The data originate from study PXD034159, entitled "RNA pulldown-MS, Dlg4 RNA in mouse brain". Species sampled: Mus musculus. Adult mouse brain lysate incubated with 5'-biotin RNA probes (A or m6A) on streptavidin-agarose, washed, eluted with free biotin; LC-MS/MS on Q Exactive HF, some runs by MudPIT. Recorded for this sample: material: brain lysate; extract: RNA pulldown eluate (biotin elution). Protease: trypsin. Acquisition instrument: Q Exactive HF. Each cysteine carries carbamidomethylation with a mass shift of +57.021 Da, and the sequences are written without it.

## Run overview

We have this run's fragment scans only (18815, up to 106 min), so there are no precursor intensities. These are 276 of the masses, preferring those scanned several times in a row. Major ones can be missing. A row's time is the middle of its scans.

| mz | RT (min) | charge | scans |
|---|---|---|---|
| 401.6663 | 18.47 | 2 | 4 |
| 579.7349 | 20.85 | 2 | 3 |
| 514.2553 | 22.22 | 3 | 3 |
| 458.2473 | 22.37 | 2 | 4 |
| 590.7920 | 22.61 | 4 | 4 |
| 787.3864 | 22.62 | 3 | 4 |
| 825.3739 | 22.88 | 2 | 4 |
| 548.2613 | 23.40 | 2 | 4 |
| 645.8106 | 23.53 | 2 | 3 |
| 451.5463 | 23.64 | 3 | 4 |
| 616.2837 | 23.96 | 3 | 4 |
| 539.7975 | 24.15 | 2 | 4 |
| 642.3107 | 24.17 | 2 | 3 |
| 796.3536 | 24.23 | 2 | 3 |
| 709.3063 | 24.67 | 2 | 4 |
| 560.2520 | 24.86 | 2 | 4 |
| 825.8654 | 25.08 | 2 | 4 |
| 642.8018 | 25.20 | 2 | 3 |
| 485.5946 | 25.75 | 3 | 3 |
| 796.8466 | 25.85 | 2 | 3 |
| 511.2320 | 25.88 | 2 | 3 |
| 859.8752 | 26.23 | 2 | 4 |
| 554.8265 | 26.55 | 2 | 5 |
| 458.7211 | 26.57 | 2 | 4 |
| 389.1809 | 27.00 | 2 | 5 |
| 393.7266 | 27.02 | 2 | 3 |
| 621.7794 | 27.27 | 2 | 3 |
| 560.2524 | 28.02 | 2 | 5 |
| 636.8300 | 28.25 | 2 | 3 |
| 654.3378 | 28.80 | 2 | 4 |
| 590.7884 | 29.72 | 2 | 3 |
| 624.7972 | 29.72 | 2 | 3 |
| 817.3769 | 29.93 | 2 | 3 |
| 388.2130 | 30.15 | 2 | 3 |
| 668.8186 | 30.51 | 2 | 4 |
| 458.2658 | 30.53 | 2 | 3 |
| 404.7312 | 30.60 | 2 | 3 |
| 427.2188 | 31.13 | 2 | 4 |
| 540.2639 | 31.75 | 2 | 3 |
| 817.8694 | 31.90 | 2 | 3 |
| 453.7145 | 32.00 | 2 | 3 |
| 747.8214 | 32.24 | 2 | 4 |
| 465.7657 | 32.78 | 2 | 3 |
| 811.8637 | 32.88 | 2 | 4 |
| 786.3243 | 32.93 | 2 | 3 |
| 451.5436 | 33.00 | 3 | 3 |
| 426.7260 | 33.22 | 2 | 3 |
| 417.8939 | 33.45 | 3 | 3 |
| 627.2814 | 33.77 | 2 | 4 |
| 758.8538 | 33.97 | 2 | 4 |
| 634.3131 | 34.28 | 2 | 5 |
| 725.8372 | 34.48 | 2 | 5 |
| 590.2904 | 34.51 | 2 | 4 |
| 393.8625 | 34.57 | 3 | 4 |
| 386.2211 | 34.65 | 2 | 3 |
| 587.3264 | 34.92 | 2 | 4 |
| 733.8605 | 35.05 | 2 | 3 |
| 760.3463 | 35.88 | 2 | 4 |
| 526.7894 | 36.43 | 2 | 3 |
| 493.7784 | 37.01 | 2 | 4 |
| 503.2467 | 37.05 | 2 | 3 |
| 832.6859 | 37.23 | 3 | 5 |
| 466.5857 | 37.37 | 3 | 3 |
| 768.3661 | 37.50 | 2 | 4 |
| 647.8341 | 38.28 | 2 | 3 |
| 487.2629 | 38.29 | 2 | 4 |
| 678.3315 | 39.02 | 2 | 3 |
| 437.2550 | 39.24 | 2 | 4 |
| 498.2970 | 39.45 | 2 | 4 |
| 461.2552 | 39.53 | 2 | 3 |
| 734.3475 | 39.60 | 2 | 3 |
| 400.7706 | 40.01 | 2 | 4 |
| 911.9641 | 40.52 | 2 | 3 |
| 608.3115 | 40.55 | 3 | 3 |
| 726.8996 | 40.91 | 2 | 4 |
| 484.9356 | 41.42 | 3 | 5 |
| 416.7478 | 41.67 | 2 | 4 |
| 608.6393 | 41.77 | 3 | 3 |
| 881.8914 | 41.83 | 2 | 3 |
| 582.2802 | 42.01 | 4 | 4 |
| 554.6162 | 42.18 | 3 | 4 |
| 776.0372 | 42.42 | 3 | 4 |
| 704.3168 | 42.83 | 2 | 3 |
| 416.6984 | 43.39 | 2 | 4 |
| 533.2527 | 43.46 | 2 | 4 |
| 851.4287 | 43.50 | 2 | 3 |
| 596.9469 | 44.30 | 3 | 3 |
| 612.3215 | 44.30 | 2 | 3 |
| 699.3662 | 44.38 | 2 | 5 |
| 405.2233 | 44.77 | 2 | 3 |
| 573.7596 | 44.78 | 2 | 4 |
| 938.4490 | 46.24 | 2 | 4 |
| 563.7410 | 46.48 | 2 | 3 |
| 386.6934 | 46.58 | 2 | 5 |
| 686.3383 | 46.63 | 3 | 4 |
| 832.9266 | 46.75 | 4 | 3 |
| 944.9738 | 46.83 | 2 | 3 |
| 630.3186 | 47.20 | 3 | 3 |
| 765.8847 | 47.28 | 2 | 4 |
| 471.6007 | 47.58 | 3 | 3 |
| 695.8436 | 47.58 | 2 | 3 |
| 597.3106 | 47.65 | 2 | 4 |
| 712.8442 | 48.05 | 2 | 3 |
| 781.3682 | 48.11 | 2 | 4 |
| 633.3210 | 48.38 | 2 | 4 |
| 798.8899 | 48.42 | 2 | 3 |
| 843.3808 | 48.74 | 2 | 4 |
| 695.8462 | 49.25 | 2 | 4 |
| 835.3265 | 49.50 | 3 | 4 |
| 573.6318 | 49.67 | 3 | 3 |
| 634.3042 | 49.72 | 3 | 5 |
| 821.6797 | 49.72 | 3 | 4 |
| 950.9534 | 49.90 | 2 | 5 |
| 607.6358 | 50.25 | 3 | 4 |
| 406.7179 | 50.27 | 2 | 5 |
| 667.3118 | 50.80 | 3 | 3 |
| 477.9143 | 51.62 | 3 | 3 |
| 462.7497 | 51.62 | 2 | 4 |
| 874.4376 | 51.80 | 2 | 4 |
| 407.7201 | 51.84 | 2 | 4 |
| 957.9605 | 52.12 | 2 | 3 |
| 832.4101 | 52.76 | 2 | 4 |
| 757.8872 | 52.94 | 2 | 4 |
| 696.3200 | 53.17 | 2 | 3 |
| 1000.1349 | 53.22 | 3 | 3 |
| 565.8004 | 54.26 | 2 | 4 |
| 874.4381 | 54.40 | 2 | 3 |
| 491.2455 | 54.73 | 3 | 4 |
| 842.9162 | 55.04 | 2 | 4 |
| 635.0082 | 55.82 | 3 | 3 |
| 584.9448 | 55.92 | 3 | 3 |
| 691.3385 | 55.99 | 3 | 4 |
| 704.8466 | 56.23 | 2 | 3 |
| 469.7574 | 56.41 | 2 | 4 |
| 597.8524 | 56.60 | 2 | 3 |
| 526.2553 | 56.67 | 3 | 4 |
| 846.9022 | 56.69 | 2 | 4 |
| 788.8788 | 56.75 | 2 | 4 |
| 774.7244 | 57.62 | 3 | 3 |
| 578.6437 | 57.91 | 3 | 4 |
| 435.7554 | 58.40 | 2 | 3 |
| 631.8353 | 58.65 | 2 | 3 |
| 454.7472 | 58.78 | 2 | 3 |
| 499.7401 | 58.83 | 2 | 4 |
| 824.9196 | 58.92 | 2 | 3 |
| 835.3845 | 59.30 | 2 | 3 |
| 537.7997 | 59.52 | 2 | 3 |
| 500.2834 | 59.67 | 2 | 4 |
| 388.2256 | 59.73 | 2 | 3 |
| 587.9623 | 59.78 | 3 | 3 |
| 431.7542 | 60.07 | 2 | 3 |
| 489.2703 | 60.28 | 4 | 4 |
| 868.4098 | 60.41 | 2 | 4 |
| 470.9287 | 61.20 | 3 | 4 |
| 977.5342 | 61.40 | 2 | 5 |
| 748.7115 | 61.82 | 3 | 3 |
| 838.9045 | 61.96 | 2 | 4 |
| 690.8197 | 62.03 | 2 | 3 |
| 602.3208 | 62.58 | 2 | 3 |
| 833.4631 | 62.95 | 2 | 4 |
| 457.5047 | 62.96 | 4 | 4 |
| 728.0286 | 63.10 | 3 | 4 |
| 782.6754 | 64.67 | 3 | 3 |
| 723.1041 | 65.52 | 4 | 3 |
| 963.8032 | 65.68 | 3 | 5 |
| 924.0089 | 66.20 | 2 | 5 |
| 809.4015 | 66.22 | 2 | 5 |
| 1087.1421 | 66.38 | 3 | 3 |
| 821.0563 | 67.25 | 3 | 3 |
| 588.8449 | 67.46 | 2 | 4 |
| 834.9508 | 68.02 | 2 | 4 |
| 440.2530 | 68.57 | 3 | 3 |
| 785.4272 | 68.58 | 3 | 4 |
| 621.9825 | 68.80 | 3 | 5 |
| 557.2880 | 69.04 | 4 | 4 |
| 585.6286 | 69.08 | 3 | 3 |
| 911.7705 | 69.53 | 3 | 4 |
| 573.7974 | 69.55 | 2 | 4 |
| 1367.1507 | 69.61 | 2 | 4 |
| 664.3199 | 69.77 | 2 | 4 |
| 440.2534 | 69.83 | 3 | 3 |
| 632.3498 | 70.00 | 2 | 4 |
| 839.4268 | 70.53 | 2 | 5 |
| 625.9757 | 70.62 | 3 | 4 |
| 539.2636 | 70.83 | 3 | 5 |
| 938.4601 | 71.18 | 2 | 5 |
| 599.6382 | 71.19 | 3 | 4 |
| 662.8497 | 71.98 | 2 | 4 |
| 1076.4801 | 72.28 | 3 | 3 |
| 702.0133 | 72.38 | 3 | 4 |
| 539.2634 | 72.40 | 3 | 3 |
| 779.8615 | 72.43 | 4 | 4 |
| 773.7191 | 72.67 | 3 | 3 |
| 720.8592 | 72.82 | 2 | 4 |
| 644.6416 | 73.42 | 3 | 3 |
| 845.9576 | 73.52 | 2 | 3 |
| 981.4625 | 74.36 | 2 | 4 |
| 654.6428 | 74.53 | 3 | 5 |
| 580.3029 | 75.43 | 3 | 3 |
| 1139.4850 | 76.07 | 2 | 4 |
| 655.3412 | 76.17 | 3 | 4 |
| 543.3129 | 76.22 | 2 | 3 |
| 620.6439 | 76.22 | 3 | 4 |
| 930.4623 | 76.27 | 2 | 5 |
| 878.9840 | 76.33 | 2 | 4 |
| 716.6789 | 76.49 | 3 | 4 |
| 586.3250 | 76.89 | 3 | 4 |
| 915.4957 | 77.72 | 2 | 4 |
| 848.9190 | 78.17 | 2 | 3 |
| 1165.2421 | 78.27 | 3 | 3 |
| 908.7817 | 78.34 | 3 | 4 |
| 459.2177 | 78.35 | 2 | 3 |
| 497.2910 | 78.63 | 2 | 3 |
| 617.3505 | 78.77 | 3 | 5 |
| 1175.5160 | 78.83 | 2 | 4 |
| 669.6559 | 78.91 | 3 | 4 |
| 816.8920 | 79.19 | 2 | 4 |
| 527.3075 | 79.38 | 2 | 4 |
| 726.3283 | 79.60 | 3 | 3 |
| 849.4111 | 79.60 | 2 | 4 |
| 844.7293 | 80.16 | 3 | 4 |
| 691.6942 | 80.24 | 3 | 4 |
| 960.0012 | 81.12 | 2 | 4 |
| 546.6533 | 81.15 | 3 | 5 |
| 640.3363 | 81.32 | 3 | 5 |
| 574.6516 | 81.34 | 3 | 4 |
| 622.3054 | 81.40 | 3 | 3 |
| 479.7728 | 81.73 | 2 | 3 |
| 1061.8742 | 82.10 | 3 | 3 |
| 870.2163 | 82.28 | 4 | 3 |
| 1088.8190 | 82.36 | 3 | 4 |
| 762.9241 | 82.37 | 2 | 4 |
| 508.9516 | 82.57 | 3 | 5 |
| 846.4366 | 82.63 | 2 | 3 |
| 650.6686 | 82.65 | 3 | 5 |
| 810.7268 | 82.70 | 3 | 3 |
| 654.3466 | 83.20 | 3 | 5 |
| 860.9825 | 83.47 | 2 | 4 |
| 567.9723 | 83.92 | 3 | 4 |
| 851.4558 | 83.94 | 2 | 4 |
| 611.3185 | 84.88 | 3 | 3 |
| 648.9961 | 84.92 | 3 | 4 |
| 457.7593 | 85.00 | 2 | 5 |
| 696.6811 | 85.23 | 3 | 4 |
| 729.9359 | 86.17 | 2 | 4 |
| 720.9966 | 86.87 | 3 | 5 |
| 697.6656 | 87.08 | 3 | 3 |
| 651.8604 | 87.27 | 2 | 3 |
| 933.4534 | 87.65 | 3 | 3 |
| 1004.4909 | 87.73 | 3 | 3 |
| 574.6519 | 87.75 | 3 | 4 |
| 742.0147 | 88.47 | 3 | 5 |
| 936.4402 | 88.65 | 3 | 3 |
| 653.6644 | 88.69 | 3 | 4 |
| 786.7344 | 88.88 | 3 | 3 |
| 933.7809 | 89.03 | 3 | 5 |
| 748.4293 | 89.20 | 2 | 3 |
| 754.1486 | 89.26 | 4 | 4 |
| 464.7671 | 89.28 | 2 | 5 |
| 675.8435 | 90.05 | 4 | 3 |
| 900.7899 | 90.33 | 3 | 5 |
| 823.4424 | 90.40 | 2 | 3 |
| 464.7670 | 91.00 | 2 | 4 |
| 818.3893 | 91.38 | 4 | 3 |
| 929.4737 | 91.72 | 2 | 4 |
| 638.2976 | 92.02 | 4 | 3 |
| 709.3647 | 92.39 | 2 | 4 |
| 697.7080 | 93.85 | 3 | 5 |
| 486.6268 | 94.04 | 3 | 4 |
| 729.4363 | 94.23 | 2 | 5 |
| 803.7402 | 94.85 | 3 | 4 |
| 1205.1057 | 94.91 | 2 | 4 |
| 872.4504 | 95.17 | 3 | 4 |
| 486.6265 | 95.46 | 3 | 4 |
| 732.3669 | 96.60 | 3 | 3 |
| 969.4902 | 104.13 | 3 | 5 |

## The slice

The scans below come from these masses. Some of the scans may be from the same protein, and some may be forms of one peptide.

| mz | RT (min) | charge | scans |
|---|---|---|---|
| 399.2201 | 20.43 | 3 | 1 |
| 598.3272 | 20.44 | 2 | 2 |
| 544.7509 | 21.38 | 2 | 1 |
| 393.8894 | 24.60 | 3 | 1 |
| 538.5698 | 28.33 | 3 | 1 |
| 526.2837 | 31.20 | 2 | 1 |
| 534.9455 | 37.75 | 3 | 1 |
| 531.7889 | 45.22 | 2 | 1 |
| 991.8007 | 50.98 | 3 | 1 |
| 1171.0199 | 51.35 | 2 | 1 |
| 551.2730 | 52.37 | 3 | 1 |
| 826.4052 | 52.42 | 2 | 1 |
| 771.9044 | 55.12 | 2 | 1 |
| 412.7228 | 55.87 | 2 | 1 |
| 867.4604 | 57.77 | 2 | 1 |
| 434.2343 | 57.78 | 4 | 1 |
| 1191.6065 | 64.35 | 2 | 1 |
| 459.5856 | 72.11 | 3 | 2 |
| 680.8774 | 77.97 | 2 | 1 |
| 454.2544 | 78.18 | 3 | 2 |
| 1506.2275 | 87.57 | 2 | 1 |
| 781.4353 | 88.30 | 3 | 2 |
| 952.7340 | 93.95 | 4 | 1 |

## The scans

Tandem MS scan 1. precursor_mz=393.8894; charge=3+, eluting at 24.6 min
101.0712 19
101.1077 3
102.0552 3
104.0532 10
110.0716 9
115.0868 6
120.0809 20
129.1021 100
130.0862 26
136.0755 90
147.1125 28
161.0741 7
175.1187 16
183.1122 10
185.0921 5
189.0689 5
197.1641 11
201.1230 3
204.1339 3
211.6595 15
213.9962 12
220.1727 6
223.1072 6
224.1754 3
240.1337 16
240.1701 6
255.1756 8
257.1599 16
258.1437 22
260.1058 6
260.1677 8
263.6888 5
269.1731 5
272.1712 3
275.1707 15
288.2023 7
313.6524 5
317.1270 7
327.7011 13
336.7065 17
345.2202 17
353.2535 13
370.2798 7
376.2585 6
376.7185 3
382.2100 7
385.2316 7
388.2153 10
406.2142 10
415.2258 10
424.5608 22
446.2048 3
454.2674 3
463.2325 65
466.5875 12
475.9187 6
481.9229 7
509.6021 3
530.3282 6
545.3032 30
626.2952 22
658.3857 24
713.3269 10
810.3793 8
Candidates, best first:
* KKLPSYGMQK 0.99
Protein: ATP-dependent DNA/RNA helicase DHX36 (Dhx36, Q8VHK9)
Annotated peaks:
* 101.0712 = imm(Q)
* 101.1077 = a1
* 104.0532 = imm(M)
* 129.1021 = b2^2
* 130.0862 = y1-NH3
* 136.0755 = imm(Y)
* 147.1125 = y1
* 161.0741 = GM-CO internal
* 185.0921 = PS internal
* 189.0689 = GM internal
* 240.1701 = b2-NH3
* 257.1599 = y2-H2O
* 258.1437 = y2-NH3
* 260.1058 = MQ internal
* 269.1731 = b5-NH3^2
* 275.1707 = y2
* 313.6524 = y5^2
* 317.1270 = GMQ internal
* 353.2535 = b3-NH3
* 370.2798 = b3
* 388.2153 = p-NH3^3
* 406.2142 = y3
* 446.2048 = y4-NH3
* 463.2325 = y4
* 626.2952 = y5
* 713.3269 = y6
* 810.3793 = y7

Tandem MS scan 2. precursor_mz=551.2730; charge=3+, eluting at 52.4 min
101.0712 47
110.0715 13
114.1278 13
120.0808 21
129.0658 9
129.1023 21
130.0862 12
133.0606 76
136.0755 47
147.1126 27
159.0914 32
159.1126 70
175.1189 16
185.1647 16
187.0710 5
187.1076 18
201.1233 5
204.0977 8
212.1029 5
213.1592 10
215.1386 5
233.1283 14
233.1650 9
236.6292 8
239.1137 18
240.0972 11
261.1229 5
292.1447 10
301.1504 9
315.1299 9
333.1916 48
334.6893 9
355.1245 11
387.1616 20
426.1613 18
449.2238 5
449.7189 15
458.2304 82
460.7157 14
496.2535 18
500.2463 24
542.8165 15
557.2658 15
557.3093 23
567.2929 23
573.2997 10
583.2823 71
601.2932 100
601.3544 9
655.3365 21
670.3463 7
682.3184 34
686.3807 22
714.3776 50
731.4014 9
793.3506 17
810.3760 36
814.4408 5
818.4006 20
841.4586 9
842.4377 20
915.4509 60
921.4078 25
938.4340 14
Candidates, best first:
* DRDITLQQDAYWK 0.99
Protein: Microtubule-associated protein 1A (Map1a, Q9QYR6)
Annotated peaks:
* 101.0712 = imm(Q)
* 129.1023 = y1-H2O
* 130.0862 = y1-NH3
* 136.0755 = imm(Y)
* 147.1126 = y1
* 159.0914 = imm(W)
* 187.0710 = DA internal
* 215.1386 = IT internal
* 292.1447 = b5-H2O^2
* 301.1504 = b5^2
* 315.1299 = QDA internal
* 333.1916 = y2
* 387.1616 = b3
* 460.7157 = y7-H2O^2
* 496.2535 = y3
* 500.2463 = b4
* 567.2929 = y4
* 573.2997 = a5
* 583.2823 = b5-H2O
* 601.2932 = b5
* 682.3184 = y5
* 686.3807 = a6
* 714.3776 = b6
* 793.3506 = y6-NH3
* 810.3760 = y6
* 814.4408 = a7
* 842.4377 = b7
* 921.4078 = y7-NH3
* 938.4340 = y7

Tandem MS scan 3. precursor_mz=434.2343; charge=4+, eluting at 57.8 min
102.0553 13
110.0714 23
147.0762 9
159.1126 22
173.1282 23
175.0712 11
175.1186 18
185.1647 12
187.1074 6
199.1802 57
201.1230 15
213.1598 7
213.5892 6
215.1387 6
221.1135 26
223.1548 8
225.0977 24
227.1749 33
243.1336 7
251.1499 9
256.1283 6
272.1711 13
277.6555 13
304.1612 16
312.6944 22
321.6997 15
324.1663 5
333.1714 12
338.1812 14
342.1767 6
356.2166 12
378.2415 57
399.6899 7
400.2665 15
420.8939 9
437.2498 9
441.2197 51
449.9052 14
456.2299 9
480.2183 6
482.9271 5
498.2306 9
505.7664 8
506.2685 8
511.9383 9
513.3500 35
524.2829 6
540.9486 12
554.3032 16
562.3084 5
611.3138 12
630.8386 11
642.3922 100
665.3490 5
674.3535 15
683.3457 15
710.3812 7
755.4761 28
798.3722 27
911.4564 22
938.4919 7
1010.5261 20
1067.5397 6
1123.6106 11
Candidates, best first:
* LSSVSHIVLDEIHER 0.99
Protein: ATP-dependent DNA/RNA helicase DHX36 (Dhx36, Q8VHK9)
Annotated peaks:
* 102.0553 = imm(E)
* 110.0714 = imm(H)
* 147.0762 = SS-CO internal
* 159.1126 = SV-CO internal
* 173.1282 = a2
* 175.0712 = SS internal
* 175.1186 = y1
* 185.1647 = IV-CO internal
* 187.1074 = SV internal
* 201.1230 = b2
* 213.1598 = IV internal
* 215.1387 = EI-CO internal
* 221.1135 = y3^2
* 223.1548 = HI-CO internal
* 225.0977 = SH internal
* 243.1336 = EI internal
* 251.1499 = HI internal
* 277.6555 = y4^2
* 304.1612 = y2
* 324.1663 = VSH internal
* 333.1714 = y5-H2O^2
* 338.1812 = SHI internal
* 342.1767 = y5^2
* 399.6899 = y6^2
* 420.8939 = y10^3
* 437.2498 = VSHI internal
* 441.2197 = y3
* 449.9052 = y11^3
* 456.2299 = y7^2
* 482.9271 = y12^3
* 505.7664 = y8^2
* 506.2685 = y8^2 iso1
* 511.9383 = y13^3
* 540.9486 = y14^3
* 554.3032 = y4
* 562.3084 = y9^2
* 611.3138 = b6
* 630.8386 = y10^2
* 674.3535 = y11^2
* 683.3457 = y5
* 798.3722 = y6
* 911.4564 = y7
* 1010.5261 = y8
* 1123.6106 = y9

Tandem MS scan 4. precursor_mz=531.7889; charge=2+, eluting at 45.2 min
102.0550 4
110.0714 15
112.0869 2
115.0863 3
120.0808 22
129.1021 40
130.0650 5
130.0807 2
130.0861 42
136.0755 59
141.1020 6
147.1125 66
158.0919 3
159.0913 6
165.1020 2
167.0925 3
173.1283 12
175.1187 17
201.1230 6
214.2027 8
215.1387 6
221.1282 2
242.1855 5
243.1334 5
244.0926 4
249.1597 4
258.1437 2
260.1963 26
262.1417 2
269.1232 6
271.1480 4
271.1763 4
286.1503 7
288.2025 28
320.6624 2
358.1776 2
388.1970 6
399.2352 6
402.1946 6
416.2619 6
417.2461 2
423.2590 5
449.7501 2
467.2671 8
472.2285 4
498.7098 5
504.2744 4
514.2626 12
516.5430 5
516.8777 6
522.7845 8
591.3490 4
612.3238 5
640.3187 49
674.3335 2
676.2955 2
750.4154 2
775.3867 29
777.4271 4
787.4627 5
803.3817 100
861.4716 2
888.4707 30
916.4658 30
Candidates, best first:
* ERWPAYIK 0.99
Protein: ATP-dependent DNA/RNA helicase DHX36 (Dhx36, Q8VHK9)
Annotated peaks:
* 102.0550 = a1
* 112.0869 = imm(R-NH3)
* 129.1021 = y1-H2O
* 130.0861 = y1-NH3
* 136.0755 = imm(Y)
* 147.1125 = y1
* 159.0913 = imm(W)
* 242.1855 = y2-H2O
* 260.1963 = y2
* 269.1232 = b2-NH3
* 286.1503 = b2
* 320.6624 = b5^2
* 402.1946 = b6^2
* 423.2590 = y3
* 467.2671 = y7^2
* 472.2285 = b3
* 522.7845 = p-H2O^2
* 591.3490 = y5
* 612.3238 = a5
* 640.3187 = b5
* 775.3867 = a6
* 777.4271 = y6
* 803.3817 = b6
* 888.4707 = a7
* 916.4658 = b7

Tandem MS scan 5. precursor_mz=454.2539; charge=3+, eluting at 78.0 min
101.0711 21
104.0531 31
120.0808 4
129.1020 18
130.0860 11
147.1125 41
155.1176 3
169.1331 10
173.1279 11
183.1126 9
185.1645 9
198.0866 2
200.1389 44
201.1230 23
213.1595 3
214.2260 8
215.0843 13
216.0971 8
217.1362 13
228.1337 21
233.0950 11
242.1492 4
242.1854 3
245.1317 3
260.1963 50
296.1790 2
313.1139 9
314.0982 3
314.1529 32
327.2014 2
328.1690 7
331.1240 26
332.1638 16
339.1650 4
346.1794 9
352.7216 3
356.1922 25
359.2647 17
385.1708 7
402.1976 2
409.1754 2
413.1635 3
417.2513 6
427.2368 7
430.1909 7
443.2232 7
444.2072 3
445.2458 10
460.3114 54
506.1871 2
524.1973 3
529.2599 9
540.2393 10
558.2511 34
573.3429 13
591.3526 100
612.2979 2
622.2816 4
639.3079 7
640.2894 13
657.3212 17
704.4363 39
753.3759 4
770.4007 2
Candidates, best first:
* NLQSDVLMTVIK 0.99
Protein: ATP-dependent DNA/RNA helicase DHX36 (Dhx36, Q8VHK9)
Annotated peaks:
* 101.0711 = imm(Q)
* 104.0531 = imm(M)
* 129.1020 = y1-H2O
* 130.0860 = y1-NH3
* 147.1125 = y1
* 173.1279 = TV-CO internal
* 183.1126 = TV-H2O internal
* 185.1645 = VL-CO internal
* 198.0866 = QS-H2O internal
* 200.1389 = a2
* 201.1230 = TV internal
* 213.1595 = VL internal
* 215.0843 = MT-H2O internal
* 216.0971 = QS internal
* 217.1362 = LM-CO internal
* 228.1337 = b2
* 233.0950 = MT internal
* 242.1492 = LQ internal
* 242.1854 = y2-H2O
* 245.1317 = LM internal
* 260.1963 = y2
* 296.1790 = y5^2
* 313.1139 = QSD-H2O internal
* 314.1529 = MTV-H2O internal
* 328.1690 = LMT-H2O internal
* 331.1240 = QSD internal
* 332.1638 = MTV internal
* 339.1650 = b3-NH3
* 346.1794 = LMT internal
* 352.7216 = y6^2
* 356.1922 = b3
* 359.2647 = y3
* 430.1909 = QSDV internal
* 443.2232 = b4
* 444.2072 = LQSD internal
* 445.2458 = VLMT internal
* 460.3114 = y4
* 540.2393 = b5-H2O
* 558.2511 = b5
* 573.3429 = y5-H2O
* 591.3526 = y5
* 639.3079 = b6-H2O
* 640.2894 = b6-NH3
* 657.3212 = b6
* 704.4363 = y6
* 753.3759 = b7-NH3
* 770.4007 = b7

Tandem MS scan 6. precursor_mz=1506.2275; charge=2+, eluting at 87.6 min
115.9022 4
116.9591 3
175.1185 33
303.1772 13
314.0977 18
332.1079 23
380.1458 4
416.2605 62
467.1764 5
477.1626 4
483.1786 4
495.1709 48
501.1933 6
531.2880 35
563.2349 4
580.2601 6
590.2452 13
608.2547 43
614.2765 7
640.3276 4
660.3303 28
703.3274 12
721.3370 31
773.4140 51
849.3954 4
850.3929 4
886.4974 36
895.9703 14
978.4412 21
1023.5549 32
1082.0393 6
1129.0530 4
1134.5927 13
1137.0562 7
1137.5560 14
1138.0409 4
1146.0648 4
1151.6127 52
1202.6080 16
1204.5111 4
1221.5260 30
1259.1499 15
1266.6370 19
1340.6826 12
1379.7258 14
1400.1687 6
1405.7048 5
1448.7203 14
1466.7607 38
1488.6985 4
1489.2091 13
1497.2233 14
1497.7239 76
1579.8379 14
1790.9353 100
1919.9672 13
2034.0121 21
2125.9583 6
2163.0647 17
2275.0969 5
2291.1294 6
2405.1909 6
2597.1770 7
Candidates, best first:
* DSEYLLQENEPNLSLDQHLLEDLQR 0.99
Protein: ATP-dependent DNA/RNA helicase DHX36 (Dhx36, Q8VHK9)
Annotated peaks:
* 175.1185 = y1
* 303.1772 = y2
* 314.0977 = b3-H2O
* 332.1079 = b3
* 380.1458 = SEY internal
* 416.2605 = y3
* 467.1764 = a4
* 477.1626 = b4-H2O
* 495.1709 = b4
* 501.1933 = QENE internal
* 531.2880 = y4
* 580.2601 = a5
* 590.2452 = b5-H2O
* 608.2547 = b5
* 640.3276 = PNLSLD internal
* 660.3303 = y5
* 703.3274 = b6-H2O
* 721.3370 = b6
* 773.4140 = y6
* 849.3954 = b7
* 850.3929 = b7 iso1
* 886.4974 = y7
* 895.9703 = y15^2
* 978.4412 = b8
* 1023.5549 = y8
* 1082.0393 = y18^2
* 1134.5927 = y9-NH3
* 1137.0562 = y19-H2O^2
* 1137.5560 = y19-NH3^2
* 1146.0648 = y19^2
* 1151.6127 = y9
* 1202.6080 = y20^2
* 1221.5260 = b10
* 1259.1499 = y21^2
* 1266.6370 = y10
* 1340.6826 = y22^2
* 1379.7258 = y11
* 1448.7203 = y24^2
* 1466.7607 = y12
* 1497.2233 = p-H2O^2
* 1497.7239 = p-NH3^2
* 1579.8379 = y13
* 1790.9353 = y15
* 1919.9672 = y16
* 2034.0121 = y17
* 2125.9583 = b18
* 2163.0647 = y18
* 2291.1294 = y19

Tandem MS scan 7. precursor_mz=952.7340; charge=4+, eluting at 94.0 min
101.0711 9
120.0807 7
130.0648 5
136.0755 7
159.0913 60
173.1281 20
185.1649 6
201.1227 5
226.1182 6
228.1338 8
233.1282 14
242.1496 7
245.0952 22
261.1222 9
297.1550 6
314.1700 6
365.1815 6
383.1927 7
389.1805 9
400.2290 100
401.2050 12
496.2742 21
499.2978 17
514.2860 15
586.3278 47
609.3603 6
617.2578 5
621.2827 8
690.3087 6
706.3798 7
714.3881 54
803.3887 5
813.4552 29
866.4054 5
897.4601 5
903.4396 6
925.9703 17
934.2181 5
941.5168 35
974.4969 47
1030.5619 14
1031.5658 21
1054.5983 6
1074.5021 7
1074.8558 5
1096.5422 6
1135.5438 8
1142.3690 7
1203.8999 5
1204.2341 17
Candidates, best first:
* EALSIIGDINTTTVSTPM[+15.9949]PPPVDDSWLQVQSVPAGR 0.90
Protein: Dynamin-1 (Dnm1, P39053)
Annotated peaks:
* 101.0711 = imm(Q)
* 159.0913 = imm(W)
* 173.1281 = LS-CO internal
* 201.1227 = LS internal
* 226.1182 = PAG internal
* 228.1338 = IN internal
* 242.1496 = LQ internal
* 245.0952 = PM[+15.9949] internal
* 314.1700 = b3
* 383.1927 = b4-H2O
* 400.2290 = y4
* 401.2050 = b4
* 496.2742 = b5-H2O
* 499.2978 = y5
* 514.2860 = b5
* 586.3278 = y6
* 609.3603 = b6-H2O
* 621.2827 = PPPVDD internal
* 714.3881 = y7
* 813.4552 = y8
* 925.9703 = y17^2
* 941.5168 = y9
* 974.4969 = y18^2
* 1054.5983 = y10
* 1096.5422 = y20^2

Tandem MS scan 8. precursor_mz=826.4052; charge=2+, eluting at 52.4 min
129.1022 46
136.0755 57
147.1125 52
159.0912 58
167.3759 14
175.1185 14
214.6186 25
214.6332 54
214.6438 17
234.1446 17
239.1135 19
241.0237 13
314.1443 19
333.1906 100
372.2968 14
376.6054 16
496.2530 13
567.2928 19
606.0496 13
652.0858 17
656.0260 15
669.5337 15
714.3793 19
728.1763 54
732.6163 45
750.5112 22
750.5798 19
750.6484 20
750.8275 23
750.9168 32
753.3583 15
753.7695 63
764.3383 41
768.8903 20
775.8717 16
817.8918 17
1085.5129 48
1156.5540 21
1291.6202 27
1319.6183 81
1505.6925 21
Same neutral mass as scan 2, at another charge and at about the same time. Recurring here: scan 2's b6, y1, y2, y3 and y4.
Candidates, best first:
* DRDITLQQDAYWK 0.99
Protein: Microtubule-associated protein 1A (Map1a, Q9QYR6)
Annotated peaks:
* 129.1022 = y1-H2O
* 136.0755 = imm(Y)
* 147.1125 = y1
* 159.0912 = imm(W)
* 333.1906 = y2
* 496.2530 = y3
* 567.2928 = y4
* 714.3793 = b6
* 753.3583 = b12^2
* 768.8903 = y12^2
* 817.8918 = p-NH3^2
* 1085.5129 = b9
* 1156.5540 = b10
* 1291.6202 = a11
* 1319.6183 = b11
* 1505.6925 = b12

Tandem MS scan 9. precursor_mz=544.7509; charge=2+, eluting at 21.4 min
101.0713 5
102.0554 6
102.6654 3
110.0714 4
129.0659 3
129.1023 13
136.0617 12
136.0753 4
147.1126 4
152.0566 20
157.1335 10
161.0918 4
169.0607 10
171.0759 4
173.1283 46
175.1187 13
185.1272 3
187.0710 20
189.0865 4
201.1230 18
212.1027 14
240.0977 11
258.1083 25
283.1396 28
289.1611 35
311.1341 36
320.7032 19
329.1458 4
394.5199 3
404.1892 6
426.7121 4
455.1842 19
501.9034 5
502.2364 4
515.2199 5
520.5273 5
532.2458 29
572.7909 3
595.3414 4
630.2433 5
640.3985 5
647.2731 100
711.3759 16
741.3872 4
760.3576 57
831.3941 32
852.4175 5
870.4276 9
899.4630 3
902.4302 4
Candidates, best first:
* EGAALDQDNR 0.99
Protein: Microtubule-associated protein 1A (Map1a, Q9QYR6)
Annotated peaks:
* 101.0713 = imm(Q)
* 102.0554 = a1
* 129.0659 = GA internal
* 157.1335 = AL-CO internal
* 169.0607 = b2-H2O
* 175.1187 = y1
* 185.1272 = AL internal
* 187.0710 = b2
* 240.0977 = b3-H2O
* 258.1083 = b3
* 289.1611 = y2
* 311.1341 = b4-H2O
* 329.1458 = b4
* 404.1892 = y3
* 515.2199 = y4-NH3
* 532.2458 = y4
* 630.2433 = y5-NH3
* 647.2731 = y5
* 760.3576 = y6
* 831.3941 = y7
* 902.4302 = y8

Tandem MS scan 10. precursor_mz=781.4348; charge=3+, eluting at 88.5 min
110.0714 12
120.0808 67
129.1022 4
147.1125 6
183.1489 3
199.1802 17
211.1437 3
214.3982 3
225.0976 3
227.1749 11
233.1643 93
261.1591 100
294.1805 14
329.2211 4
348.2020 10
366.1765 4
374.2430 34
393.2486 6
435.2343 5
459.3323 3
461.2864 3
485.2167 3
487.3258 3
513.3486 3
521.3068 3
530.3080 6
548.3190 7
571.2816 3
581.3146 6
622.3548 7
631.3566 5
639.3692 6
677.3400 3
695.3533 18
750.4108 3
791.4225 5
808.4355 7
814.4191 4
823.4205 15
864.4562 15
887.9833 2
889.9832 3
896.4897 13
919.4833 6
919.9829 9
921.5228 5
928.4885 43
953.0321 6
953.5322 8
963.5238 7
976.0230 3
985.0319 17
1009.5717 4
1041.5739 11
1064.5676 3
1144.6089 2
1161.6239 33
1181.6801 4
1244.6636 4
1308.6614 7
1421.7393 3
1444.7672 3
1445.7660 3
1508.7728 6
Candidates, best first:
* FLIIPLHSLM[+15.9949]PTVNQTQVFK 0.99
Protein: ATP-dependent DNA/RNA helicase DHX36 (Dhx36, Q8VHK9)
Annotated peaks:
* 110.0714 = imm(H)
* 120.0808 = imm(F)
* 129.1022 = y1-H2O
* 147.1125 = y1
* 183.1489 = IP-CO internal
* 199.1802 = LI-CO internal
* 211.1437 = IP internal
* 225.0976 = HS internal
* 227.1749 = LI internal
* 233.1643 = a2
* 261.1591 = b2
* 294.1805 = y2
* 348.2020 = PLH internal
* 374.2430 = b3
* 393.2486 = y3
* 435.2343 = PLHS internal
* 459.3323 = a4
* 461.2864 = IPLH internal
* 485.2167 = HSLM[+15.9949] internal
* 487.3258 = b4
* 521.3068 = y4
* 548.3190 = PLHSL internal
* 581.3146 = y10^2
* 622.3548 = y5
* 695.3533 = PLHSLM[+15.9949] internal
* 750.4108 = y6
* 791.4225 = y14-CH4SO^2
* 814.4191 = y14-H2O^2
* 823.4205 = y14^2
* 864.4562 = y7
* 896.4897 = y16-CH4SO^2
* 919.4833 = y16-H2O^2
* 919.9829 = y16-NH3^2
* 928.4885 = y16^2
* 953.0321 = y17-CH4SO^2
* 953.5322 = y17-CH4SO^2 iso1
* 963.5238 = y8
* 976.0230 = y17-H2O^2
* 985.0319 = y17^2
* 1009.5717 = y18-CH4SO^2
* 1041.5739 = y18^2
* 1064.5676 = y9
* 1161.6239 = y10
* 1181.6801 = b10
* 1244.6636 = y11-CH4SO
* 1308.6614 = y11
* 1421.7393 = y12
* 1444.7672 = y13-CH4SO
* 1445.7660 = y13-CH4SO iso1
* 1508.7728 = y13

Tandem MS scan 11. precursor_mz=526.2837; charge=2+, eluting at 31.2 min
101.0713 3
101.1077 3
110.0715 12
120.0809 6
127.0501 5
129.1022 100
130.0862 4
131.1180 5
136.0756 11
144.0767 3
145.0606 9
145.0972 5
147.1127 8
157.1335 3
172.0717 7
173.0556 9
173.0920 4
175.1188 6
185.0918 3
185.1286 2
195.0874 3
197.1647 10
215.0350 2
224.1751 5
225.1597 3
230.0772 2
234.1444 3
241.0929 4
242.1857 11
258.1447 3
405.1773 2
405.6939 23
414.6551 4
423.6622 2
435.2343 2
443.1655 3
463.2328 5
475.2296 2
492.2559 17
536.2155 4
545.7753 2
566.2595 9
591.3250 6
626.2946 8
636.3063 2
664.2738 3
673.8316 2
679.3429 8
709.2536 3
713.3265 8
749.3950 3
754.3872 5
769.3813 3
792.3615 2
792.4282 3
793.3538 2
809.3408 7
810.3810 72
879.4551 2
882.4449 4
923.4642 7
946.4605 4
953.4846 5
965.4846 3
Against scan 1, the neutral mass is about 128.09 Da lighter. Shared peaks include that scan's y1, y4, y5, y6 and y7. Moved by the same mass: scan 1's b3 to 242.1857 (b2 here).
Candidates, best first:
* KLPSYGMQK 0.99
Protein: ATP-dependent DNA/RNA helicase DHX36 (Dhx36, Q8VHK9)
Annotated peaks:
* 101.0713 = imm(Q)
* 101.1077 = a1
* 129.1022 = y1-H2O
* 130.0862 = y1-NH3
* 136.0756 = imm(Y)
* 147.1127 = y1
* 224.1751 = b2-H2O
* 225.1597 = b2-NH3
* 242.1857 = b2
* 258.1447 = y2-NH3
* 405.1773 = PSYG internal
* 405.6939 = y7^2
* 463.2328 = y4
* 536.2155 = PSYGM internal
* 626.2946 = y5
* 664.2738 = PSYGMQ internal
* 713.3265 = y6
* 793.3538 = y7-NH3
* 810.3810 = y7
* 923.4642 = y8
Another precursor seems to contribute: NGSLICTASK, charge 2, m/z 525.77; its peaks: b2 172.0717, y2 234.1444, y5 566.2595, y6 679.3429, y7 792.4282, y8 879.4551

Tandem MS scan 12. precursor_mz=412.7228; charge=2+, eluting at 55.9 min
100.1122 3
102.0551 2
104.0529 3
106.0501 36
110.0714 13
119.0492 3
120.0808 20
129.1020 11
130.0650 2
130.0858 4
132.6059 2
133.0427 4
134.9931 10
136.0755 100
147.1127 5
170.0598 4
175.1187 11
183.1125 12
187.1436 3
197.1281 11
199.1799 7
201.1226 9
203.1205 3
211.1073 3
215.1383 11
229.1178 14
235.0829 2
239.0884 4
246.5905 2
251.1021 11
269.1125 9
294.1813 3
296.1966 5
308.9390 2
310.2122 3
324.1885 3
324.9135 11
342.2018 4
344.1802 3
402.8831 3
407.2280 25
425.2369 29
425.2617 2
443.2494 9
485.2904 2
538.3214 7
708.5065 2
Candidates, best first:
* EVITIYS 0.99
Protein: Solute carrier family 12 member 5 (Slc12a5, Q91V14) (or a close relative)
Annotated peaks:
* 102.0551 = a1
* 106.0501 = y1
* 136.0755 = imm(Y)
* 187.1436 = IT-CO internal
* 197.1281 = IT-H2O internal
* 201.1226 = a2
* 211.1073 = b2-H2O
* 215.1383 = IT internal
* 229.1178 = b2
* 251.1021 = y2-H2O
* 269.1125 = y2
* 324.1885 = b3-H2O
* 342.2018 = b3
* 425.2369 = b4-H2O
* 443.2494 = b4
* 538.3214 = b5-H2O

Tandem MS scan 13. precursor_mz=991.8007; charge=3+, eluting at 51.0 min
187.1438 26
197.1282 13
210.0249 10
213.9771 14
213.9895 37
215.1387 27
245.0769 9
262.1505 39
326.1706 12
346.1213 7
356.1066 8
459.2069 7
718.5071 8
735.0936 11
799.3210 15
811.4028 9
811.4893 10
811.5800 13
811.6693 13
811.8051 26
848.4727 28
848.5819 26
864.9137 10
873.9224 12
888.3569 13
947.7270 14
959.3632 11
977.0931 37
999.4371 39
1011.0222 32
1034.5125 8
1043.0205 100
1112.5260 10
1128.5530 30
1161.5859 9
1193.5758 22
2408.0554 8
Candidates, best first: not identified

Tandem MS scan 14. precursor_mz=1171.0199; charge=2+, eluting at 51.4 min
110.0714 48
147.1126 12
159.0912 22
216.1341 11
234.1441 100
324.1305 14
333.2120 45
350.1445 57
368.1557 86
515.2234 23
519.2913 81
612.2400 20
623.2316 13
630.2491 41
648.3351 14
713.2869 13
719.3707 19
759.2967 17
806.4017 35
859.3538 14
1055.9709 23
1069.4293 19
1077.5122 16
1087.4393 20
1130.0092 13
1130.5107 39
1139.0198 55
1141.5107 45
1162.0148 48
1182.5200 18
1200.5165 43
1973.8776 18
Candidates, best first:
* ETHFDTQNNISTM[+15.9949]SAEWVSK 0.99
Protein: ATP-dependent DNA/RNA helicase DHX36 (Dhx36, Q8VHK9)
Annotated peaks:
* 110.0714 = imm(H)
* 147.1126 = y1
* 159.0912 = imm(W)
* 216.1341 = y2-H2O
* 234.1441 = y2
* 333.2120 = y3
* 350.1445 = b3-H2O
* 368.1557 = b3
* 515.2234 = b4
* 519.2913 = y4
* 612.2400 = b5-H2O
* 630.2491 = b5
* 648.3351 = y5
* 713.2869 = b6-H2O
* 719.3707 = y6
* 806.4017 = y7
* 859.3538 = b7
* 1055.9709 = y18^2
* 1069.4293 = b9-H2O
* 1077.5122 = y10-CH4SO
* 1087.4393 = b9
* 1139.0198 = p-CH4SO^2
* 1141.5107 = y10
* 1162.0148 = p-H2O^2
* 1182.5200 = b10-H2O
* 1200.5165 = b10
* 1973.8776 = y17

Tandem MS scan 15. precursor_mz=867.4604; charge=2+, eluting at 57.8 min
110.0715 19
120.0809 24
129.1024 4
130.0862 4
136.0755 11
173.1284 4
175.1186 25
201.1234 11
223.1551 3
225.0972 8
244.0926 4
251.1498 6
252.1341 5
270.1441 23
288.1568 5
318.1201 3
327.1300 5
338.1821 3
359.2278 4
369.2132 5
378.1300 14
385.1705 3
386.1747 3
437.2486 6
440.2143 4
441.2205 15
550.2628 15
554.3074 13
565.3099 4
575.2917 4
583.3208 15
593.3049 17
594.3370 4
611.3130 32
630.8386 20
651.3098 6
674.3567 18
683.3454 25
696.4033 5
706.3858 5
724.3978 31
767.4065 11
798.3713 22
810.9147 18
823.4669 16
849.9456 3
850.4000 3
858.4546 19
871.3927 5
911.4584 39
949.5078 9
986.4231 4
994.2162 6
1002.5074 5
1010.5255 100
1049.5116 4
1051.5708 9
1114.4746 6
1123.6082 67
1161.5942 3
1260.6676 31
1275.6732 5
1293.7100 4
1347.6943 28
Same neutral mass as scan 3, at another charge and at about the same time. Recurring here: scan 3's y4, y5, y6, y7, y8, y9, y10^2 and y11^2.
Candidates, best first:
* LSSVSHIVLDEIHER 0.99
Protein: ATP-dependent DNA/RNA helicase DHX36 (Dhx36, Q8VHK9)
Annotated peaks:
* 110.0715 = imm(H)
* 173.1284 = a2
* 175.1186 = y1
* 201.1234 = b2
* 223.1551 = HI-CO internal
* 225.0972 = SH internal
* 251.1498 = HI internal
* 270.1441 = b3-H2O
* 288.1568 = b3
* 338.1821 = SHI internal
* 369.2132 = b4-H2O
* 437.2486 = VSHI internal
* 441.2205 = y3
* 554.3074 = y4
* 583.3208 = a6
* 593.3049 = b6-H2O
* 611.3130 = b6
* 630.8386 = y10^2
* 674.3567 = y11^2
* 683.3454 = y5
* 696.4033 = a7
* 706.3858 = b7-H2O
* 724.3978 = b7
* 767.4065 = y13^2
* 798.3713 = y6
* 810.9147 = y14^2
* 823.4669 = b8
* 858.4546 = p-H2O^2
* 911.4584 = y7
* 1010.5255 = y8
* 1051.5708 = b10
* 1123.6082 = y9
* 1260.6676 = y10
* 1293.7100 = b12
* 1347.6943 = y11

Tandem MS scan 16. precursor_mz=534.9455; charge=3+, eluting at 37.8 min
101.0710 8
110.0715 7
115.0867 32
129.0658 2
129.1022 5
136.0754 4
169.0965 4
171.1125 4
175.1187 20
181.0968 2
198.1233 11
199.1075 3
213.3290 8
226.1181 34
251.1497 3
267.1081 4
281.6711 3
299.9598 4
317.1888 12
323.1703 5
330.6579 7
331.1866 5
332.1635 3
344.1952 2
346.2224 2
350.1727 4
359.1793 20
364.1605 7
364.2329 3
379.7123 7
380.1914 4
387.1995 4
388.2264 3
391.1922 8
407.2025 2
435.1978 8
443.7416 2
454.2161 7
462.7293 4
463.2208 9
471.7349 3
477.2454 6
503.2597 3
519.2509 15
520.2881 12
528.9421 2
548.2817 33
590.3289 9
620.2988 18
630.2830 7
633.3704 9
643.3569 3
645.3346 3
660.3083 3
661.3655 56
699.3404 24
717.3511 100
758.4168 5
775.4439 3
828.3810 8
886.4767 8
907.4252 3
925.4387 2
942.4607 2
Candidates, best first:
* APEHIIPQPTQTDR 0.99
Protein: Microtubule-associated protein 1A (Map1a, Q9QYR6)
Annotated peaks:
* 101.0710 = imm(Q)
* 110.0715 = imm(H)
* 169.0965 = b2
* 171.1125 = PT-CO internal
* 175.1187 = y1
* 181.0968 = PT-H2O internal
* 198.1233 = PQ-CO internal
* 199.1075 = PT internal
* 226.1181 = PQ internal
* 251.1497 = HI internal
* 267.1081 = EH internal
* 323.1703 = PQP internal
* 331.1866 = b6^2
* 350.1727 = y6-H2O^2
* 359.1793 = y6^2
* 364.1605 = PEH internal
* 364.2329 = HII internal
* 379.7123 = b7^2
* 380.1914 = EHI internal
* 391.1922 = y3
* 407.2025 = a4
* 435.1978 = b4
* 443.7416 = b8^2
* 462.7293 = y8-H2O^2
* 463.2208 = y8-NH3^2
* 471.7349 = y8^2
* 477.2454 = PEHI internal
* 519.2509 = y4
* 520.2881 = a5
* 528.9421 = p-H2O^3
* 548.2817 = b5
* 590.3289 = PEHII internal
* 620.2988 = y5
* 633.3704 = a6
* 643.3569 = b6-H2O
* 661.3655 = b6
* 699.3404 = y6-H2O
* 717.3511 = y6
* 758.4168 = b7
* 828.3810 = y7-NH3
* 886.4767 = b8
* 925.4387 = y8-NH3
* 942.4607 = y8

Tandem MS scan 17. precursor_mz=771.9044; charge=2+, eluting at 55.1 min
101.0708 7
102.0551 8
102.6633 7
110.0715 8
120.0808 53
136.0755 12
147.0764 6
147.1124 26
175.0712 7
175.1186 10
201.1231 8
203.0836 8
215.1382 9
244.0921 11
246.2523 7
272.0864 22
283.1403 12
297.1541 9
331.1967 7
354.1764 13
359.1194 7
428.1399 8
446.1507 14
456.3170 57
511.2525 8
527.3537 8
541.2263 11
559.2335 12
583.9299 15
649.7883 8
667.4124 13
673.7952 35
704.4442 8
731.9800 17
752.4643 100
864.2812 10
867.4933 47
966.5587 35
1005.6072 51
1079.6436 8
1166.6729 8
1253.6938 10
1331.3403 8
Candidates, best first:
* DSSSSLVDPQAPVIK 0.99
Protein: FERM, ARHGEF and pleckstrin domain-containing protein 2 (Farp2, Q91VS8)
Annotated peaks:
* 101.0708 = imm(Q)
* 147.1124 = y1
* 175.0712 = a2
* 201.1231 = SL internal
* 272.0864 = b3-H2O
* 297.1541 = PQA internal
* 359.1194 = b4-H2O
* 446.1507 = b5-H2O
* 456.3170 = y4
* 527.3537 = y5
* 559.2335 = b6-H2O
* 752.4643 = y7
* 867.4933 = y8
* 966.5587 = y9
* 1079.6436 = y10
* 1166.6729 = y11

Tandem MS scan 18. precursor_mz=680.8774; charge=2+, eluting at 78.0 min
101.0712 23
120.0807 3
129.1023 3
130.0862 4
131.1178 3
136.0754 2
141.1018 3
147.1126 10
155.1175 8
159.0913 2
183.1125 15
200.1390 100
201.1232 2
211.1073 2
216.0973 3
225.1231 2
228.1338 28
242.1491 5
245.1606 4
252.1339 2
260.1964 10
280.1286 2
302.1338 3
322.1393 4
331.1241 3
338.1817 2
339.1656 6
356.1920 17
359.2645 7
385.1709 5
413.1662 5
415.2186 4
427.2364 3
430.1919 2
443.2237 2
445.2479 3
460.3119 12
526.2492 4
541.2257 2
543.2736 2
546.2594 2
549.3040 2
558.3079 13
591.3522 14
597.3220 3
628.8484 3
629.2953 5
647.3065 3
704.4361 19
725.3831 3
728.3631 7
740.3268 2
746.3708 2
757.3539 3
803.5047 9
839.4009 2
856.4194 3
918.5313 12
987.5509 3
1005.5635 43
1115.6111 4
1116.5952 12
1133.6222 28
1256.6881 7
Same neutral mass as scan 5, at another charge and at about the same time. Shared peaks include that scan's b3, b4, y1, y2, y3, y4, y5 and y6.
Candidates, best first:
* NLQSDVLMTVIK 0.99
Protein: ATP-dependent DNA/RNA helicase DHX36 (Dhx36, Q8VHK9)
Annotated peaks:
* 101.0712 = imm(Q)
* 129.1023 = y1-H2O
* 130.0862 = y1-NH3
* 147.1126 = y1
* 183.1125 = TV-H2O internal
* 200.1390 = a2
* 201.1232 = TV internal
* 211.1073 = b2-NH3
* 216.0973 = QS internal
* 228.1338 = b2
* 242.1491 = LQ internal
* 260.1964 = y2
* 302.1338 = SDV internal
* 331.1241 = QSD internal
* 338.1817 = b3-H2O
* 339.1656 = b3-NH3
* 356.1920 = b3
* 359.2645 = y3
* 415.2186 = SDVL internal
* 430.1919 = QSDV internal
* 443.2237 = b4
* 445.2479 = VLMT internal
* 460.3119 = y4
* 541.2257 = b5-NH3
* 558.3079 = y10-H2O^2
* 591.3522 = y5
* 704.4361 = y6
* 803.5047 = y7
* 918.5313 = y8
* 987.5509 = y9-H2O
* 1005.5635 = y9
* 1115.6111 = y10-H2O
* 1116.5952 = y10-NH3
* 1133.6222 = y10

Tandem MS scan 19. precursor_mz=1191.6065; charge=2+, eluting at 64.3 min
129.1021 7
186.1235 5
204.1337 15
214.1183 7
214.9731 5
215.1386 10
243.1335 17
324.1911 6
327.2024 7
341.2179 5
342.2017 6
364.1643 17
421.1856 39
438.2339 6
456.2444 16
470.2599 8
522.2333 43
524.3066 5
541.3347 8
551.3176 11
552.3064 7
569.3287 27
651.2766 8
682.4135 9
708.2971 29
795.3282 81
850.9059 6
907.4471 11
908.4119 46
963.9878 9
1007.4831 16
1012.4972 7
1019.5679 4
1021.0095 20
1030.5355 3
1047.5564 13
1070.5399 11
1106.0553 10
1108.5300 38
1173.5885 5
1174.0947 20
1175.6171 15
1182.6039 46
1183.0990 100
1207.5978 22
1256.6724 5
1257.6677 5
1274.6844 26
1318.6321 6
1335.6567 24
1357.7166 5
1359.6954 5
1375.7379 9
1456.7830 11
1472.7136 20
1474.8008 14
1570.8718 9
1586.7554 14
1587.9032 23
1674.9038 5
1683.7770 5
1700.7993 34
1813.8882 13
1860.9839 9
Candidates, best first:
* ELVNLINNHQVTVISGETGCGK 0.99
Protein: ATP-dependent DNA/RNA helicase DHX36 (Dhx36, Q8VHK9)
Annotated peaks:
* 129.1021 = y1-H2O
* 186.1235 = y2-H2O
* 204.1337 = y2
* 214.1183 = VN internal
* 215.1386 = a2
* 243.1335 = b2
* 324.1911 = b3-H2O
* 327.2024 = LVN internal
* 341.2179 = NLI internal
* 342.2017 = b3
* 364.1643 = y3
* 421.1856 = y4
* 438.2339 = b4-H2O
* 456.2444 = b4
* 522.2333 = y5
* 541.3347 = a5
* 551.3176 = b5-H2O
* 552.3064 = b5-NH3
* 569.3287 = b5
* 651.2766 = y6
* 682.4135 = b6
* 708.2971 = y7
* 795.3282 = y8
* 850.9059 = y16^2
* 907.4471 = y17^2
* 908.4119 = y9
* 963.9878 = y18^2
* 1007.4831 = y10
* 1012.4972 = y19-NH3^2
* 1019.5679 = a9
* 1021.0095 = y19^2
* 1030.5355 = b9-NH3
* 1047.5564 = b9
* 1070.5399 = y20^2
* 1108.5300 = y11
* 1175.6171 = b10
* 1182.6039 = p-H2O^2
* 1183.0990 = p-NH3^2
* 1207.5978 = y12
* 1256.6724 = b11-H2O
* 1257.6677 = b11-NH3
* 1274.6844 = b11
* 1318.6321 = y13-NH3
* 1335.6567 = y13
* 1357.7166 = b12-H2O
* 1375.7379 = b12
* 1456.7830 = b13-H2O
* 1472.7136 = y14
* 1474.8008 = b13
* 1586.7554 = y15
* 1674.9038 = b15
* 1683.7770 = y16-NH3
* 1700.7993 = y16
* 1813.8882 = y17
* 1860.9839 = b17

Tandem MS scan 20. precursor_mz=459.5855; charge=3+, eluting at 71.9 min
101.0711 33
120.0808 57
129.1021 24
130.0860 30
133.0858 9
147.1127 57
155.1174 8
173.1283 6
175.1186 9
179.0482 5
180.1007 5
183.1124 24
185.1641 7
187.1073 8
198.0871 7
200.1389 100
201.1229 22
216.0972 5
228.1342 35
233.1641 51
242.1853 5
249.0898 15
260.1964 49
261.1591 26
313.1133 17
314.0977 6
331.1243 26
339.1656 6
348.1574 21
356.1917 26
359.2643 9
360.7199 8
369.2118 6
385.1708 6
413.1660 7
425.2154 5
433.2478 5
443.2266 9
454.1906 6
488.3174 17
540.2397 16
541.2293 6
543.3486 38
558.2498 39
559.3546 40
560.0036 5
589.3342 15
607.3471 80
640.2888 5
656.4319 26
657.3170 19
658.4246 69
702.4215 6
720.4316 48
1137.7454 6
Against scan 18, this peptide measures about 15.99 Da heavier. Shared peaks include that scan's b2, b3, b4, y1, y2 and y3. Shifted by that mass: scan 18's y5 to 607.3471, y6 to 720.4316.
Candidates, best first:
* NLQSDVLM[+15.9949]TVIK 0.99
Protein: ATP-dependent DNA/RNA helicase DHX36 (Dhx36, Q8VHK9)
Annotated peaks:
* 101.0711 = imm(Q)
* 129.1021 = y1-H2O
* 130.0860 = y1-NH3
* 147.1127 = y1
* 173.1283 = TV-CO internal
* 183.1124 = TV-H2O internal
* 198.0871 = QS-H2O internal
* 200.1389 = a2
* 201.1229 = TV internal
* 216.0972 = QS internal
* 228.1342 = b2
* 242.1853 = y2-H2O
* 249.0898 = M[+15.9949]T internal
* 260.1964 = y2
* 313.1133 = QSD-H2O internal
* 331.1243 = QSD internal
* 339.1656 = b3-NH3
* 348.1574 = M[+15.9949]TV internal
* 356.1917 = b3
* 359.2643 = y3
* 360.7199 = y6^2
* 425.2154 = b4-H2O
* 443.2266 = b4
* 540.2397 = b5-H2O
* 541.2293 = b5-NH3
* 543.3486 = y5-CH4SO
* 558.2498 = b5
* 589.3342 = y5-H2O
* 607.3471 = y5
* 640.2888 = b6-NH3
* 656.4319 = y6-CH4SO
* 657.3170 = b6
* 702.4215 = y6-H2O
* 720.4316 = y6

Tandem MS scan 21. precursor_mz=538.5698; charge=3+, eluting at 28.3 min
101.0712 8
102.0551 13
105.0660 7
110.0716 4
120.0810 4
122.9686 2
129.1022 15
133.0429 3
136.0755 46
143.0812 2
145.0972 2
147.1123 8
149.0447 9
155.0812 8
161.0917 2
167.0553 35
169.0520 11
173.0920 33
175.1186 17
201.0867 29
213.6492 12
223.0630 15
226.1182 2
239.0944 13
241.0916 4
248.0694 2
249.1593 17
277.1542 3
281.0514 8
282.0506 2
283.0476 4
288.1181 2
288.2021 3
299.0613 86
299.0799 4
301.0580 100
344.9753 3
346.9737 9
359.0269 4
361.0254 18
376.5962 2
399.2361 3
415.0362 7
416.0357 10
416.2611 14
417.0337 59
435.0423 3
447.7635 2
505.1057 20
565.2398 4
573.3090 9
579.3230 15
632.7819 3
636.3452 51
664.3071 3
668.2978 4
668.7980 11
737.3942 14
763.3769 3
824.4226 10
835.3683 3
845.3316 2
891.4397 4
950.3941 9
Candidates, best first:
* AESCGNGNSTGYQIR 0.99
Protein: ATP-dependent DNA/RNA helicase DHX36 (Dhx36, Q8VHK9)
Annotated peaks:
* 101.0712 = imm(Q)
* 102.0551 = imm(E)
* 133.0429 = imm(C(cam))
* 136.0755 = imm(Y)
* 173.0920 = a2
* 175.1186 = y1
* 201.0867 = b2
* 288.1181 = b3
* 288.2021 = y2
* 399.2361 = y3-NH3
* 416.2611 = y3
* 579.3230 = y4
* 636.3452 = y5
* 737.3942 = y6
* 824.4226 = y7
Another precursor seems to contribute: YLAADKDGNVTCER, charge 3, m/z 537.92; its peaks: b2 277.1542, y4 565.2398, y5 664.3071, y7 835.3683, y8 950.3941

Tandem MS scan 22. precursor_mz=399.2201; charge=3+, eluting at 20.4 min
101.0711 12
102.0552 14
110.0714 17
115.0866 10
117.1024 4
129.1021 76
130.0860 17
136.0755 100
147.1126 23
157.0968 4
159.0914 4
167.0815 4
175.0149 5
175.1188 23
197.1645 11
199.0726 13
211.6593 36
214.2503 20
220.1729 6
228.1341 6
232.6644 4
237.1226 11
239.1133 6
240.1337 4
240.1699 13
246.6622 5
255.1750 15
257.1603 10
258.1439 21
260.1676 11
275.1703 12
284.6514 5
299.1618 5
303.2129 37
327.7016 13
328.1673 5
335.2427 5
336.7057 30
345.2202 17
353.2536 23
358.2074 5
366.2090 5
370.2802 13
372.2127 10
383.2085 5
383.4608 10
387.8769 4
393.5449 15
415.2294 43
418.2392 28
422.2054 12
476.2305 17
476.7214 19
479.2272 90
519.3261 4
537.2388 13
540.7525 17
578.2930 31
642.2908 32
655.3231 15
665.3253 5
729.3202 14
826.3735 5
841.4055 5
Relative to scan 1, the neutral mass is about 15.99 Da heavier. Shared peaks include scan 1's b2^2, b3, y1 and y2. Moved by the same mass: that scan's y3 to 422.2054, y4 to 479.2272, y5 to 642.2908, y6 to 729.3202, y7 to 826.3735.
Candidates, best first:
* KKLPSYGM[+15.9949]QK 0.99
Protein: ATP-dependent DNA/RNA helicase DHX36 (Dhx36, Q8VHK9)
Annotated peaks:
* 101.0711 = imm(Q)
* 129.1021 = b2^2
* 130.0860 = y1-NH3
* 136.0755 = imm(Y)
* 147.1126 = y1
* 240.1699 = b2-NH3
* 257.1603 = y2-H2O
* 258.1439 = y2-NH3
* 275.1703 = y2
* 353.2536 = b3-NH3
* 358.2074 = y3-CH4SO
* 370.2802 = b3
* 393.5449 = p-NH3^3
* 415.2294 = y4-CH4SO
* 422.2054 = y3
* 479.2272 = y4
* 578.2930 = y5-CH4SO
* 642.2908 = y5
* 665.3253 = y6-CH4SO
* 729.3202 = y6
* 826.3735 = y7

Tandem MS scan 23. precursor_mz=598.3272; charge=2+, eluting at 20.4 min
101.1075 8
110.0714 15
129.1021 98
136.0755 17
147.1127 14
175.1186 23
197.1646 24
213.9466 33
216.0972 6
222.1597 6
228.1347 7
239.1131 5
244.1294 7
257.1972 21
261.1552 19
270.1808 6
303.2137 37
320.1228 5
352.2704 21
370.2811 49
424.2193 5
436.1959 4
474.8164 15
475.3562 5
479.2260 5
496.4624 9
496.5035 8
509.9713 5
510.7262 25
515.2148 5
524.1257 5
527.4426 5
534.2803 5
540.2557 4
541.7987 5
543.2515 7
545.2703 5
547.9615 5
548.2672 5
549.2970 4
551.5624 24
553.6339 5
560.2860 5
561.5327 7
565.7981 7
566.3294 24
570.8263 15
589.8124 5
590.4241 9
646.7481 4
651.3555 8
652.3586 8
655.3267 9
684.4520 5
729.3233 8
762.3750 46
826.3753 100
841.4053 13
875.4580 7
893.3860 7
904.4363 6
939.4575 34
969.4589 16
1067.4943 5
The same neutral mass as scan 22, at another charge and at about the same time. The peaks in common include scan 22's b3, y1, y4, y6 and y7.
Candidates, best first:
* KKLPSYGM[+15.9949]QK 0.99
Protein: ATP-dependent DNA/RNA helicase DHX36 (Dhx36, Q8VHK9)
Annotated peaks:
* 101.1075 = a1
* 129.1021 = y1-H2O
* 136.0755 = imm(Y)
* 147.1127 = y1
* 257.1972 = b2
* 352.2704 = b3-H2O
* 370.2811 = b3
* 479.2260 = y4
* 534.2803 = y9^2
* 566.3294 = p-CH4SO^2
* 589.8124 = p-NH3^2
* 729.3233 = y6
* 762.3750 = y7-CH4SO
* 826.3753 = y7
* 875.4580 = y8-CH4SO
* 939.4575 = y8

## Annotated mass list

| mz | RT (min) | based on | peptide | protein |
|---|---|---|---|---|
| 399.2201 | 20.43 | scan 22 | KKLPSYGM[+15.9949]QK | Dhx36 |
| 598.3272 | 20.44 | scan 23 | KKLPSYGM[+15.9949]QK | Dhx36 |
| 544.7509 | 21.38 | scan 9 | EGAALDQDNR | Map1a |
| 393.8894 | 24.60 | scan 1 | KKLPSYGMQK | Dhx36 |
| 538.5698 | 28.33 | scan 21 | AESCGNGNSTGYQIR | Dhx36 |
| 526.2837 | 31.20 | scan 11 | KLPSYGMQK | Dhx36 |
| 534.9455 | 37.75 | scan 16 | APEHIIPQPTQTDR | Map1a |
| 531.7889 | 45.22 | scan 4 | ERWPAYIK | Dhx36 |
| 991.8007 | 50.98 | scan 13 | no label | - |
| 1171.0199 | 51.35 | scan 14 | ETHFDTQNNISTM[+15.9949]SAEWVSK | Dhx36 |
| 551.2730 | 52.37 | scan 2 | DRDITLQQDAYWK | Map1a |
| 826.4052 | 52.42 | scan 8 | DRDITLQQDAYWK | Map1a |
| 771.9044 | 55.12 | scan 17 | DSSSSLVDPQAPVIK | Farp2 |
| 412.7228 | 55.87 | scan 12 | EVITIYS | Slc12a5 (or a close relative) |
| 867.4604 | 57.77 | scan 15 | LSSVSHIVLDEIHER | Dhx36 |
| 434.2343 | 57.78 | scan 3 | LSSVSHIVLDEIHER | Dhx36 |
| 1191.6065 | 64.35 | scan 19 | ELVNLINNHQVTVISGETGCGK | Dhx36 |
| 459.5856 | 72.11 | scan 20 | NLQSDVLM[+15.9949]TVIK | Dhx36 |
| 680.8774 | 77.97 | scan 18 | NLQSDVLMTVIK | Dhx36 |
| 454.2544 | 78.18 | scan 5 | NLQSDVLMTVIK | Dhx36 |
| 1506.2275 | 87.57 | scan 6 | DSEYLLQENEPNLSLDQHLLEDLQR | Dhx36 |
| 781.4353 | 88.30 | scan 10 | FLIIPLHSLM[+15.9949]PTVNQTQVFK | Dhx36 |
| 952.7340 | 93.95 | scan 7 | EALSIIGDINTTTVSTPM[+15.9949]PPPVDDSWLQVQSVPAGR | Dnm1 |

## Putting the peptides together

- Scans 1, 3, 4, 5, 6, 10, 11, 14, 15, 18, 19, 20, 21, 22 and 23: 10 peptides of ATP-dependent DNA/RNA helicase DHX36 (Dhx36, Q8VHK9). These scans cover residues 159-183, 198-229, 274-288, 318-344, 434-441, 512-531 and 567-586 of its 1001 residues.
- Scans 2, 8, 9 and 16: 3 peptides of Microtubule-associated protein 1A (Map1a, Q9QYR6). These scans cover residues 1486-1499, 1533-1542 and 1658-1670 of its 2776 residues.